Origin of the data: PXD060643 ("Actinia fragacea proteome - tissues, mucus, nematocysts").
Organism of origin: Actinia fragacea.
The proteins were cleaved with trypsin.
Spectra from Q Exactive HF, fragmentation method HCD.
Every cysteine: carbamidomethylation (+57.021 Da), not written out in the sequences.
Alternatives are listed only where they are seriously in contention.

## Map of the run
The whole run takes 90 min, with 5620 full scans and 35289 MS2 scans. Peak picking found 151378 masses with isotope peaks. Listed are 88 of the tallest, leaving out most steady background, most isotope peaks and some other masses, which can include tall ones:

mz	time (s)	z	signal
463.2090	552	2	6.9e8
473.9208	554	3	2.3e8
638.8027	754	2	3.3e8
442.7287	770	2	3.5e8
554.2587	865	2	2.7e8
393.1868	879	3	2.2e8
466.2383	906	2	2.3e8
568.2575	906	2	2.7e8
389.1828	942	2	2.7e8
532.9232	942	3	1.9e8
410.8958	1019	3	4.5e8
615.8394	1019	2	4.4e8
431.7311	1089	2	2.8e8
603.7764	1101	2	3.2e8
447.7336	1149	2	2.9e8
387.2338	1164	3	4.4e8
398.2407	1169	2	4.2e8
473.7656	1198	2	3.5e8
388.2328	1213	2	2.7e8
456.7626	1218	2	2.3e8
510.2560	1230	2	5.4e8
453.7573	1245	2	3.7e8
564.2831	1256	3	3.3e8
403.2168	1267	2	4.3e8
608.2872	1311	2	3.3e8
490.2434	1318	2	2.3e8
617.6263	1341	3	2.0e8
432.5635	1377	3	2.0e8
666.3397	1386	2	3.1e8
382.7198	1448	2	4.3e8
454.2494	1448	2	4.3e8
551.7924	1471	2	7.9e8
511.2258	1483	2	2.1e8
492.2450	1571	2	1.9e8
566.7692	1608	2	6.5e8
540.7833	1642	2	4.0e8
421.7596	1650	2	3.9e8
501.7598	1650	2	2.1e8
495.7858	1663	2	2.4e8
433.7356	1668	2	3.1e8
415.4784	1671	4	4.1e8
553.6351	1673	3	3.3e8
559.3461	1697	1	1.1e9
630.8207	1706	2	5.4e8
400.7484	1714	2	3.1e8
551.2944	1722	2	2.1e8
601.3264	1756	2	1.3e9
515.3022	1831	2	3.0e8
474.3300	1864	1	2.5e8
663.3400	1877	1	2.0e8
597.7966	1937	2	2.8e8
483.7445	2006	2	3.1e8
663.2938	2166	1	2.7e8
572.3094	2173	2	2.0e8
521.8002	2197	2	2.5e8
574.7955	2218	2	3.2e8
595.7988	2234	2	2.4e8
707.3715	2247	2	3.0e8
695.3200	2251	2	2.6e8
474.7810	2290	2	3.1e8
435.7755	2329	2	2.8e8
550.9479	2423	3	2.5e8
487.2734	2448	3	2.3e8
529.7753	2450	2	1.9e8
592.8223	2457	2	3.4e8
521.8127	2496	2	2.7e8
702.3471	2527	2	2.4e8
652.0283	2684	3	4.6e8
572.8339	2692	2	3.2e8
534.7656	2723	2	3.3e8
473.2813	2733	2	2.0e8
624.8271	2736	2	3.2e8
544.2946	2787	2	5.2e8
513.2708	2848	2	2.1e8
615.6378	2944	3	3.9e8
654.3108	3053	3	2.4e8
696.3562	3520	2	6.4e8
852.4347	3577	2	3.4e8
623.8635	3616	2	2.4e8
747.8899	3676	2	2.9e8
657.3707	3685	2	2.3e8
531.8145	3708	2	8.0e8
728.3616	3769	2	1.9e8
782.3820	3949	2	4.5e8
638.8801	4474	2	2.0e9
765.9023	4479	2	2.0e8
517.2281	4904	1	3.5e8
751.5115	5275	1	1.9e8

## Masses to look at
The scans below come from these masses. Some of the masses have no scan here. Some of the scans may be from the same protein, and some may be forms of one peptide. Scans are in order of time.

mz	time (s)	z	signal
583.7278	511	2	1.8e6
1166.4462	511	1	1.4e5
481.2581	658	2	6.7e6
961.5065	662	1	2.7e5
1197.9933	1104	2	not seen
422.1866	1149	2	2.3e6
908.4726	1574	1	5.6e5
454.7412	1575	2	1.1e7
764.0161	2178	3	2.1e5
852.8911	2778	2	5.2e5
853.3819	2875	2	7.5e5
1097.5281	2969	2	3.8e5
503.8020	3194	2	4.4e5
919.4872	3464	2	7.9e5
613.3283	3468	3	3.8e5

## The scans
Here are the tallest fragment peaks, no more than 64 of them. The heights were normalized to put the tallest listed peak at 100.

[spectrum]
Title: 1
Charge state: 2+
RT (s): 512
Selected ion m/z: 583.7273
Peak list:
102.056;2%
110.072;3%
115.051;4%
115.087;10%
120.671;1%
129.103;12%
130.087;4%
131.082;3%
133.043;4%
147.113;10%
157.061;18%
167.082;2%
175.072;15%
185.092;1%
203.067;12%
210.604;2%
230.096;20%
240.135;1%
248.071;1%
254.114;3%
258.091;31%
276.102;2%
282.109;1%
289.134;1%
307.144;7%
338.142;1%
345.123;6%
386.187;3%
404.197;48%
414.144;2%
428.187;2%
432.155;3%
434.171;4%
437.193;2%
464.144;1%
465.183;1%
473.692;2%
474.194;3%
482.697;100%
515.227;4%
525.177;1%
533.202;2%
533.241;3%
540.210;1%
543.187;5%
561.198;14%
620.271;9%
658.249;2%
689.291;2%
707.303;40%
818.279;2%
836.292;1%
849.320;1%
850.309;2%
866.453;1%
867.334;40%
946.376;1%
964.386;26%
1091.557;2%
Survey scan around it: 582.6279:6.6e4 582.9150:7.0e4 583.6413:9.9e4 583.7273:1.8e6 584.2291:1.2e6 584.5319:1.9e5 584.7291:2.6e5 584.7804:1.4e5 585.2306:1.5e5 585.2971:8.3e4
Peak identities:
  147.113 y1 +K
  307.144 y2 +C
  404.197 y3 +P
  533.241 y4 +E
  620.271 y5 +S
  707.303 y6 +S
  867.334 y7 +C
  434.171 y7^2
  964.386 y8 +P
  482.697 y8^2
  540.210 y9^2 +D
  203.067 b2 +SD
  129.103 y1-H2O
  130.087 y1-NH3
  289.134 y2-H2O
  386.187 y3-H2O
  515.227 y4-H2O
  689.291 y6-H2O
  849.320 y7-H2O
  850.309 y7-NH3
  946.376 y8-H2O
  473.692 y8-H2O^2
  282.109 b3-H2O
  175.072 a2
  230.096 internal-PC-CO
  248.071 internal-CS
  258.091 internal-PC
  345.123 internal-PCS
  432.155 internal-PCSS
  464.144 internal-CSSE
  561.198 internal-PCSSE
  658.249 internal-PCSSEP
  102.056 E immonium
  133.043 C(cam) immonium
Assignment: SDPCSSEPCK
Estimated confidence: very strong
Source protein: Hemicentin-1-like (LOC116308725, A0A6P8J4T8, Actinia tenebrosa)

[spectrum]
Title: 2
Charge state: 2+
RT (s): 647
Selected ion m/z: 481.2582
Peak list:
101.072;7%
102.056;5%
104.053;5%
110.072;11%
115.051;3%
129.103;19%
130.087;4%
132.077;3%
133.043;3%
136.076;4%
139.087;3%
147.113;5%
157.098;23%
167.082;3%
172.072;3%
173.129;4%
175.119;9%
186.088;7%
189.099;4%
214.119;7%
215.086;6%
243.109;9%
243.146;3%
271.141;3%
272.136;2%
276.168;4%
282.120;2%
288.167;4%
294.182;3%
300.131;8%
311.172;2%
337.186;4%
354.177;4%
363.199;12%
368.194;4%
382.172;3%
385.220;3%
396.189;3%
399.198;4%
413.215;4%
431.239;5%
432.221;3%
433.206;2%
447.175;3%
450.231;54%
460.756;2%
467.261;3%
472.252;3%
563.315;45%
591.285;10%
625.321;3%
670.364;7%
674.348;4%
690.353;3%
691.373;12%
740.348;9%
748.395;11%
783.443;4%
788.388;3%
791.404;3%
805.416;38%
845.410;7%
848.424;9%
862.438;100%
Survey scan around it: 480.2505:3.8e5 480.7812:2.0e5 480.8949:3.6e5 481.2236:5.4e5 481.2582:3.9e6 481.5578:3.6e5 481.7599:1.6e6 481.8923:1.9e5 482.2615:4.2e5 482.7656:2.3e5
Peak identities:
  175.119 y1 +R
  276.168 y2 +T
  363.199 y3 +S
  450.231 y4 +S
  563.315 y5 +L
  691.373 y6 +Q
  748.395 y7 +G
  805.416 y8 +G
  862.438 y9 +G
  157.098 b2 +VG
  214.119 b3 +G
  271.141 b4 +G
  399.198 b5 +Q
  432.221 y4-H2O
  433.206 y4-NH3
  674.348 y6-NH3
  337.186 y6-H2O^2
  788.388 y8-NH3
  845.410 y9-NH3
  139.087 b2-H2O
  382.172 b5-NH3
  129.103 a2
  243.146 a4
  472.252 prec-H2O^2
  115.051 internal-GG
  172.072 internal-GGG
  186.088 internal-GQ
  243.109 internal-GGQ
  300.131 internal-GGGQ
  101.072 Q immonium
Assignment: VGGGQLSSTR
Estimated confidence: very strong
Source protein: Hemicentin-1-like (LOC116308725, A0A6P8J4T8, Actinia tenebrosa)

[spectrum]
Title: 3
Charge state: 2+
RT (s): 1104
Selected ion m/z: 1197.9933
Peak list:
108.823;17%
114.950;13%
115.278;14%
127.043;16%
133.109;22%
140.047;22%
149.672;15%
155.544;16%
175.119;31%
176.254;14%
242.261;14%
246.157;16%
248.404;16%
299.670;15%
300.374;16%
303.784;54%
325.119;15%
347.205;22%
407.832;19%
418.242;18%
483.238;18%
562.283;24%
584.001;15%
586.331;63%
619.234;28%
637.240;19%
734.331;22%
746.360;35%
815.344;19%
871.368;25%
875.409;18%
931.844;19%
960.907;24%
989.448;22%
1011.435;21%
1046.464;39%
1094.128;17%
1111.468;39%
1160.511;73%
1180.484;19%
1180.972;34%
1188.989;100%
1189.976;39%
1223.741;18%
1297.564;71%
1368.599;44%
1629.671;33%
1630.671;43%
Peak identities:
  175.119 y1 +R
  246.157 y2 +A
  347.205 y3 +T
  418.242 y4 +A
  586.331 y6 +PA
  746.360 y7 +C
  875.409 y8 +E
  989.448 y9 +N
  1046.464 y10 +G
  1160.511 y11 +N
  1297.564 y12 +H
  1368.599 y13 +A
  1629.671 y15 +CT
  815.344 y15^2
  960.907 y17^2 +YQ
  1011.435 y18^2 +T
  1111.468 y20^2 +EA
  637.240 b6
  619.234 b6-H2O
  1188.989 prec-NH3^2
  1630.671 y15+i
Assignment: GDEATYQCTAHNGNECPAATAR with an M+1 precursor
Estimated confidence: strong
Source protein: Hemicentin-1-like (LOC116308725, A0A6P8J4T8, Actinia tenebrosa)

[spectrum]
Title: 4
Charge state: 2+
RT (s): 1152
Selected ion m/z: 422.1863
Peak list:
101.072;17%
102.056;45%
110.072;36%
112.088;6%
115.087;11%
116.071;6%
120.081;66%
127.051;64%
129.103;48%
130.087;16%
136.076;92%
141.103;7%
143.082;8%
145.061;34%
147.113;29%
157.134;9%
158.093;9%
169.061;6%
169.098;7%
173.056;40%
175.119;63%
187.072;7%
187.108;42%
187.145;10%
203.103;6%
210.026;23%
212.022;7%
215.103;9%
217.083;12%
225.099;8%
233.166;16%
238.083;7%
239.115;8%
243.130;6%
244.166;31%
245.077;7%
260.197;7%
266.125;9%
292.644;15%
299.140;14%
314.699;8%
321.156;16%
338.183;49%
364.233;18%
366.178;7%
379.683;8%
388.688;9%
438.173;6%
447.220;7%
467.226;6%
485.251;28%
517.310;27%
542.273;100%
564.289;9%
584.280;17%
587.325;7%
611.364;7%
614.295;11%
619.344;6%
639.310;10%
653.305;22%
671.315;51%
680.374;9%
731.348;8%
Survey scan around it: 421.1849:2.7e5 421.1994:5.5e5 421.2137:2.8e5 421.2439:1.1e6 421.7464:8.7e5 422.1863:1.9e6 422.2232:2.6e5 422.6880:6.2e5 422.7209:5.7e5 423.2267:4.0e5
Peak identities:
  175.119 y1 +R
  338.183 y2 +Y
  485.251 y3 +F
  542.273 y4 +G
  671.315 y5 +E
  173.056 b2 +GD
  158.093 y1-NH3
  321.156 y2-NH3
  653.305 y5-H2O
  145.061 a2
  169.061 internal-EG-H2O
  187.072 internal-EG
  217.083 internal-DE-CO
  245.077 internal-DE
  102.056 E immonium
  112.088 R-NH3 immonium
  120.081 F immonium
  136.076 Y immonium
Assignment: GDEGFYR
Estimated confidence: very strong
Source protein: Hemicentin-1-like (LOC116308725, A0A6P8J4T8, Actinia tenebrosa)

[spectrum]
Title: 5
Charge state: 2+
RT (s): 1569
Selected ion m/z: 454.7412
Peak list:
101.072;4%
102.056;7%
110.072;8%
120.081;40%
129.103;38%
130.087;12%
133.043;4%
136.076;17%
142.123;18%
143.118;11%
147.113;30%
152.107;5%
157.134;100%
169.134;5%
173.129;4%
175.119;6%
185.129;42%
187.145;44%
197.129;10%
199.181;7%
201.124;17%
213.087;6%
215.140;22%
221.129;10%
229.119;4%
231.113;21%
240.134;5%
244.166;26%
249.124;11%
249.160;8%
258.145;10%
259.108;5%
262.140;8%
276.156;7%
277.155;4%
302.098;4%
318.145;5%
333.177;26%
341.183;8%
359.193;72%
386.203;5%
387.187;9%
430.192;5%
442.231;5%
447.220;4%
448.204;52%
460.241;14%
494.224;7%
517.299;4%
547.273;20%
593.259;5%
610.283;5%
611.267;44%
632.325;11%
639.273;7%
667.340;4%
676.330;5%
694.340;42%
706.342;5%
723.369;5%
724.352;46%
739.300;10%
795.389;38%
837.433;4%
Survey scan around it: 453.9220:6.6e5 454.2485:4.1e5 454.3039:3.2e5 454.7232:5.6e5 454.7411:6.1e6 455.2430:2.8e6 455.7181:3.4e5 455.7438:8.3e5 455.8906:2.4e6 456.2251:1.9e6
Peak identities:
  147.113 y1 +K
  262.140 y2 +D
  359.193 y3 +P
  460.241 y4 +T
  547.273 y5 +S
  694.340 y6 +F
  795.389 y7 +T
  215.140 b2 +IT
  129.103 y1-H2O
  130.087 y1-NH3
  341.183 y3-H2O
  442.231 y4-H2O
  676.330 y6-H2O
  197.129 b2-H2O
  187.145 a2
  120.081 F immonium
Assignment: ITFSTPDK
Estimated confidence: very strong
Source protein: Hemicentin-1-like (LOC116308725, A0A6P8J4T8, Actinia tenebrosa)

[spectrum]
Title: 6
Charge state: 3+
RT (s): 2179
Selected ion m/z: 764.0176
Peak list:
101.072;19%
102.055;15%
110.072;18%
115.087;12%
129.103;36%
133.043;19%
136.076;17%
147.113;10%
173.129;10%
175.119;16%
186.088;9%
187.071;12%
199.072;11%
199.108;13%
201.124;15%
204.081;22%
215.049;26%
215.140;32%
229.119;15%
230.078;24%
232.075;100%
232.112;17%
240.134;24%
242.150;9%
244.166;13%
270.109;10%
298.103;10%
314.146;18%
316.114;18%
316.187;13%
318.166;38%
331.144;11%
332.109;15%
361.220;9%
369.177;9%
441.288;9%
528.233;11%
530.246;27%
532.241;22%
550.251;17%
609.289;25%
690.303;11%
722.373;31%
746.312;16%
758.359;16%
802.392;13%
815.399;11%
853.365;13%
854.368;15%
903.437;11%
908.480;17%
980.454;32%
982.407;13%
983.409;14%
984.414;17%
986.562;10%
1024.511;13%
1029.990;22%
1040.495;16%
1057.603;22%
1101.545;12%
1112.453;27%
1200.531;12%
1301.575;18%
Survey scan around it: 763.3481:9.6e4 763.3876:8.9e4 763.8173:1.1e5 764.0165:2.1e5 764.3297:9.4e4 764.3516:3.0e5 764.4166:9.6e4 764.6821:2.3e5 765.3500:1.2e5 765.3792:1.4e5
Peak identities:
  318.166 y3 +PTT
  530.246 y5 +PD
  802.392 y8 +SGK
  903.437 y9 +T
  1040.495 y10 +H
  1200.531 y11 +C
  1301.575 y12 +T
  758.359 y14^2 +TL
  980.454 y18^2
  1029.990 y19^2 +V
  232.075 b2 +AC
  331.144 b3 +V
  102.055 y1-H2O
  204.081 a2
  316.187 internal-TLT
  332.109 internal-SDE
  110.072 H immonium
  133.043 C(cam) immonium
Assignment: ACVSDELTLTCHTSGKPDPTT
Estimated confidence: very strong
Source protein: Hemicentin-1-like (LOC116308725, A0A6P8J4T8, Actinia tenebrosa)

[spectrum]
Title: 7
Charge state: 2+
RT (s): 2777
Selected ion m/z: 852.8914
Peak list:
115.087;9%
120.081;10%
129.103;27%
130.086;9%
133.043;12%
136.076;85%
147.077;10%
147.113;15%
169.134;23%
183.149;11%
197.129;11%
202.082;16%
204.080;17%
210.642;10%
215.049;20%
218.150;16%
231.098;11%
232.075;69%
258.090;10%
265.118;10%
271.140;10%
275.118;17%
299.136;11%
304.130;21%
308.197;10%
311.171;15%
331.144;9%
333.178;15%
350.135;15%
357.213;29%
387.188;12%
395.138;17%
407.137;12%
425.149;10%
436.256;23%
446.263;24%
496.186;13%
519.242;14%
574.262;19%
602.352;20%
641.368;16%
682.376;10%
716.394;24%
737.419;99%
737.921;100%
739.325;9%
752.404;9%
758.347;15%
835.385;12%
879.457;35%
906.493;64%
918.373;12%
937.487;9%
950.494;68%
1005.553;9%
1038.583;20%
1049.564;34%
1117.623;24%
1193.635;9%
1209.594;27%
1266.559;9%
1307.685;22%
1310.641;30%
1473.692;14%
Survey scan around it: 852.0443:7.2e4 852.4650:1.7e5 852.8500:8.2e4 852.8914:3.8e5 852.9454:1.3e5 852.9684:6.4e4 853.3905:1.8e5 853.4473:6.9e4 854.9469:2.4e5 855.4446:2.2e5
Peak identities:
  147.113 y1 +K
  218.150 y2 +A
  333.178 y3 +D
  446.263 y4 +L
  602.352 y6 +GV
  716.394 y7 +N
  879.457 y8 +Y
  950.494 y9 +A
  1049.564 y10 +V
  1209.594 y11 +C
  1310.641 y12 +T
  1473.692 y13 +Y
  232.075 b2 +AC
  395.138 b3 +Y
  496.186 b4 +T
  129.103 y1-H2O
  130.086 y1-NH3
  204.080 a2
  271.140 internal-NGV
  331.144 internal-CVA
  407.137 internal-CYT-H2O
  425.149 internal-CYT
  133.043 C(cam) immonium
  136.076 Y immonium
Assignment: ACYTCVAYNGVLDAK
Estimated confidence: very strong
Source protein: Hemicentin-1-like (LOC116308725, A0A6P8J4T8, Actinia tenebrosa)

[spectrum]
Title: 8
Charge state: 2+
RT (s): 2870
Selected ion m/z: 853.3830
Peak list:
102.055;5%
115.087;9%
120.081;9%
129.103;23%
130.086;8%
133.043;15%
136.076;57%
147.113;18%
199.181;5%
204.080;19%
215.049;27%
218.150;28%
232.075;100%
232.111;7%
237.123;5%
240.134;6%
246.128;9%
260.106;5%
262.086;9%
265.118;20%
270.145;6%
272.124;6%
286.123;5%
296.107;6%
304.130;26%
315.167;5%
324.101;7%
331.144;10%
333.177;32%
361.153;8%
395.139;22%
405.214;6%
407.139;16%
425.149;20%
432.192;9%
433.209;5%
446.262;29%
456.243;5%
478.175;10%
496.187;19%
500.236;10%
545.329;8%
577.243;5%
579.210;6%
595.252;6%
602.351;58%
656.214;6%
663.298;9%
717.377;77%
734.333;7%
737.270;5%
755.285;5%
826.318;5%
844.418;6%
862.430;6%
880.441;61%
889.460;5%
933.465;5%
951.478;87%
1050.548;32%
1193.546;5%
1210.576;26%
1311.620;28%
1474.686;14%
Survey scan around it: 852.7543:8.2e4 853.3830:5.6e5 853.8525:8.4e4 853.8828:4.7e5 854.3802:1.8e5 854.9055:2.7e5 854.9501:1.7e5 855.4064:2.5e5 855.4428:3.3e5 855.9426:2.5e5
Compared with scan 7, the neutral mass is about 0.98 Da heavier. Recurring here: scan 7's b2, b3, b4, y1, y2, y3, y4 and y6. Moved by the same mass: that scan's y7 to 717.377, y8 to 880.441, y9 to 951.478, y10 to 1050.548, y11 to 1210.576.
Peak identities:
  147.113 y1 +K
  218.150 y2 +A
  333.177 y3 +D
  446.262 y4 +L
  545.329 y5 +V
  602.351 y6 +G
  717.377 y7 +N(deam)
  880.441 y8 +Y
  951.478 y9 +A
  1050.548 y10 +V
  1210.576 y11 +C
  1311.620 y12 +T
  1474.686 y13 +Y
  232.075 b2 +AC
  395.139 b3 +Y
  496.187 b4 +T
  656.214 b5 +C
  755.285 b6 +V
  826.318 b7 +A
  129.103 y1-H2O
  130.086 y1-NH3
  315.167 y3-H2O
  862.430 y8-H2O
  933.465 y9-H2O
  1193.546 y11-NH3
  478.175 b4-H2O
  737.270 b6-H2O
  204.080 a2
  232.111 internal-CV-CO
  237.123 internal-YT-CO
  260.106 internal-CV
  262.086 internal-TC
  265.118 internal-YT
  272.124 internal-N(deam)GV
  296.107 internal-CY-CO
  324.101 internal-CY
  331.144 internal-CVA
  361.153 internal-TCV
  407.139 internal-CYT-H2O
  425.149 internal-CYT
  432.192 internal-TCVA
  133.043 C(cam) immonium
  136.076 Y immonium
Assignment: ACYTCVAYN(deam)GVLDAK
Estimated confidence: very strong
Source protein: Hemicentin-1-like (LOC116308725, A0A6P8J4T8, Actinia tenebrosa)

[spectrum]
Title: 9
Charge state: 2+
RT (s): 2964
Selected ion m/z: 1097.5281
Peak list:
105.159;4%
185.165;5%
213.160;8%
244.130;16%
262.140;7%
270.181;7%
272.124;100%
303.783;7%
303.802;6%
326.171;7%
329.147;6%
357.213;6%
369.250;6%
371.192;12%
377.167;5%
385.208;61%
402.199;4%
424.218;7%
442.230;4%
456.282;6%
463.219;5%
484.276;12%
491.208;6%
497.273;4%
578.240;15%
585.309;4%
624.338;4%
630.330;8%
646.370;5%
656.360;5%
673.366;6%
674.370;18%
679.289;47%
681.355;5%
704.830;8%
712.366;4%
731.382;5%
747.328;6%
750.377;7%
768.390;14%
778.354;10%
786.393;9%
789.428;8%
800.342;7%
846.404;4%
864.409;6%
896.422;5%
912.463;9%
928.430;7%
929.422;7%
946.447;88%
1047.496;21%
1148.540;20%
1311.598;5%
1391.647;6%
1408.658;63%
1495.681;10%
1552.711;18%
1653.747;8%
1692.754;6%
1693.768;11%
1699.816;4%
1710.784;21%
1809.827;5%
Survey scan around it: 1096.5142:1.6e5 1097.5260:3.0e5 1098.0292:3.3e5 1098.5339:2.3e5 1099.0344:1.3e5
Peak identities:
  262.140 y2 +DK
  377.167 y3 +D
  491.208 y4 +N
  578.240 y5 +S
  679.289 y6 +T
  778.354 y7 +V
  946.447 y9 +PA
  1047.496 y10 +T
  1148.540 y11 +T
  1311.598 y12 +Y
  1408.658 y13 +P
  704.830 y13^2
  1495.681 y14 +S
  1552.711 y15 +G
  1653.747 y16 +T
  1710.784 y17 +G
  1809.827 y18 +V
  272.124 b3 +DGV
  385.208 b4 +I
  484.276 b5 +V
  786.393 b9
  928.430 y9-H2O
  929.422 y9-NH3
  1391.647 y13-NH3
  1692.754 y17-H2O
  1693.768 y17-NH3
  896.422 y18-H2O^2
  624.338 b7-H2O
  681.355 b8-H2O
  768.390 b9-H2O
  244.130 a3
  357.213 a4
  456.282 a5
  185.165 internal-VI-CO
  213.160 internal-VI
  270.181 internal-GVI
  369.250 internal-GVIV
  371.192 internal-TTPA
  402.199 internal-VTSN
  463.219 internal-PYTT
Assignment: DGVIVGTGSPYTTPAVTSNDDK
Estimated confidence: very strong
Source protein: Hemicentin-1-like (LOC116308725, A0A6P8J4T8, Actinia tenebrosa)

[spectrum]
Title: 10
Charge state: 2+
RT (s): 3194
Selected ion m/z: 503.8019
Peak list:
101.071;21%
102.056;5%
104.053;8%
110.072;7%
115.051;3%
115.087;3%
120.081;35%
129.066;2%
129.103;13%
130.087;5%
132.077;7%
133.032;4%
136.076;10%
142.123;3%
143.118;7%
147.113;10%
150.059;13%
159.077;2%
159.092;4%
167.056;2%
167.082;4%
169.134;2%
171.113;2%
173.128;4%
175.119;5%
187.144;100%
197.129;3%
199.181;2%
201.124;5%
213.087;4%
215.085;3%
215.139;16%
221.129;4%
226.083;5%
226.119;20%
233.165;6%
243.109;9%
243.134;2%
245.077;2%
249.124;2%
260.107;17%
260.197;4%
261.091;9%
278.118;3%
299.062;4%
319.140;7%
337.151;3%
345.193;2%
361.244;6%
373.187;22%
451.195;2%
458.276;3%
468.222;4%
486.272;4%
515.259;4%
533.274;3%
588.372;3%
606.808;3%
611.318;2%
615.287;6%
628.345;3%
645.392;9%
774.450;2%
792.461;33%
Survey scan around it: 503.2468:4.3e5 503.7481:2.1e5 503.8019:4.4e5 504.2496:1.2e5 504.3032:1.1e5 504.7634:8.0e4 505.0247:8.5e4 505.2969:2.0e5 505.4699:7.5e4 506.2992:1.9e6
Peak identities:
  147.113 y1 +K
  260.197 y2 +L
  361.244 y3 +T
  588.372 y5 +NL
  645.392 y6 +G
  792.461 y7 +F
  215.139 b2 +TI
  533.274 b5 +FGN
  129.103 y1-H2O
  130.087 y1-NH3
  774.450 y7-H2O
  197.129 b2-H2O
  515.259 b5-H2O
  628.345 b6-H2O
  187.144 a2
  319.140 internal-FGN
  120.081 F immonium
Assignment: TIFGNLTLK
Estimated confidence: very strong
Source protein: Hemicentin-1-like (LOC116308725, A0A6P8J4T8, Actinia tenebrosa)

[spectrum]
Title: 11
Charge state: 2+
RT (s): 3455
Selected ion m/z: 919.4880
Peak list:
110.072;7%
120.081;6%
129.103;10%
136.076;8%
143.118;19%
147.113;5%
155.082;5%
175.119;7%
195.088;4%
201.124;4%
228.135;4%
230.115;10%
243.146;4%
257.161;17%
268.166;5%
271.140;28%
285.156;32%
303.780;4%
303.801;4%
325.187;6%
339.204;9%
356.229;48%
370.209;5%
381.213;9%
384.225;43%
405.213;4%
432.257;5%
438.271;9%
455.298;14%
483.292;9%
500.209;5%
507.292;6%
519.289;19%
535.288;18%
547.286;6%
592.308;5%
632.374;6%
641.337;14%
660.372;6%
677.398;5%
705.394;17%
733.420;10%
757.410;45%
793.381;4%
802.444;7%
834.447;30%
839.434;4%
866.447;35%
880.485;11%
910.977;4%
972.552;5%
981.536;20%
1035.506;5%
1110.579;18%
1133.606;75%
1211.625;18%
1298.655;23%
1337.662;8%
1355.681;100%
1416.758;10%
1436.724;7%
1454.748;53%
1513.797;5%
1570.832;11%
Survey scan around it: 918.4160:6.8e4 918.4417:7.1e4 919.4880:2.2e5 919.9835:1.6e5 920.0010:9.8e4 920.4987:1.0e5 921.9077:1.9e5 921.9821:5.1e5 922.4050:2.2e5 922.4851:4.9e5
Peak identities:
  175.119 y1 +R
  432.257 y4 +GVT
  519.289 y5 +S
  632.374 y6 +I
  733.420 y7 +T
  880.485 y8 +F
  981.536 y9 +T
  1110.579 y10 +E
  1211.625 y11 +T
  1298.655 y12 +S
  1355.681 y13 +G
  1454.748 y14 +V
  271.140 b4
  384.225 b5 +I
  483.292 b6 +V
  1337.662 y13-H2O
  839.434 b10-H2O
  129.103 a2
  243.146 a4
  356.229 a5
  455.298 a6
  910.977 prec-NH3^2
  201.124 internal-IS
  228.135 internal-GGI
  285.156 internal-GGGI
  120.081 F immonium
Assignment: VGGGIVGSTETFTISGVTR
Estimated confidence: very strong
Source protein: Hemicentin-1-like (LOC116308725, A0A6P8J4T8, Actinia tenebrosa)

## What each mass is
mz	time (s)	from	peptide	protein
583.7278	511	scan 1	SDPCSSEPCK	Hemicentin-1-like (A0A6P8J4T8)
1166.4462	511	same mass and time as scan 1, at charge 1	SDPCSSEPCK	Hemicentin-1-like (A0A6P8J4T8)
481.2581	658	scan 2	VGGGQLSSTR	Hemicentin-1-like (A0A6P8J4T8)
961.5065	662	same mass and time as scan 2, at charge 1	VGGGQLSSTR	Hemicentin-1-like (A0A6P8J4T8)
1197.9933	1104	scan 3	GDEATYQCTAHNGNECPAATAR with an M+1 precursor	Hemicentin-1-like (A0A6P8J4T8)
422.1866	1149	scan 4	GDEGFYR	Hemicentin-1-like (A0A6P8J4T8)
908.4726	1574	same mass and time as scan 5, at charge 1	ITFSTPDK	Hemicentin-1-like (A0A6P8J4T8)
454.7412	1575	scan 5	ITFSTPDK	Hemicentin-1-like (A0A6P8J4T8)
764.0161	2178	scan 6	ACVSDELTLTCHTSGKPDPTT	Hemicentin-1-like (A0A6P8J4T8)
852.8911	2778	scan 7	ACYTCVAYNGVLDAK	Hemicentin-1-like (A0A6P8J4T8)
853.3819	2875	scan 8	ACYTCVAYN(deam)GVLDAK	Hemicentin-1-like (A0A6P8J4T8)
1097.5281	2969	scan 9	DGVIVGTGSPYTTPAVTSNDDK	Hemicentin-1-like (A0A6P8J4T8)
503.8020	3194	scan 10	TIFGNLTLK	Hemicentin-1-like (A0A6P8J4T8)
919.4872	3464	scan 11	VGGGIVGSTETFTISGVTR	Hemicentin-1-like (A0A6P8J4T8)
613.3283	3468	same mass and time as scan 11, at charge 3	VGGGIVGSTETFTISGVTR	Hemicentin-1-like (A0A6P8J4T8)

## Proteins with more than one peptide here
- Scans 1, 2, 3, 4, 5, 6, 7, 8, 9, 10 and 11: 10 peptides of Hemicentin-1-like (LOC116308725, A0A6P8J4T8, Actinia tenebrosa). These scans cover residues 190-226, 364-389, 741-762, 1044-1051, 1139-1159, 1250-1259, 1494-1502 and 1512-1521 of its 1601 residues.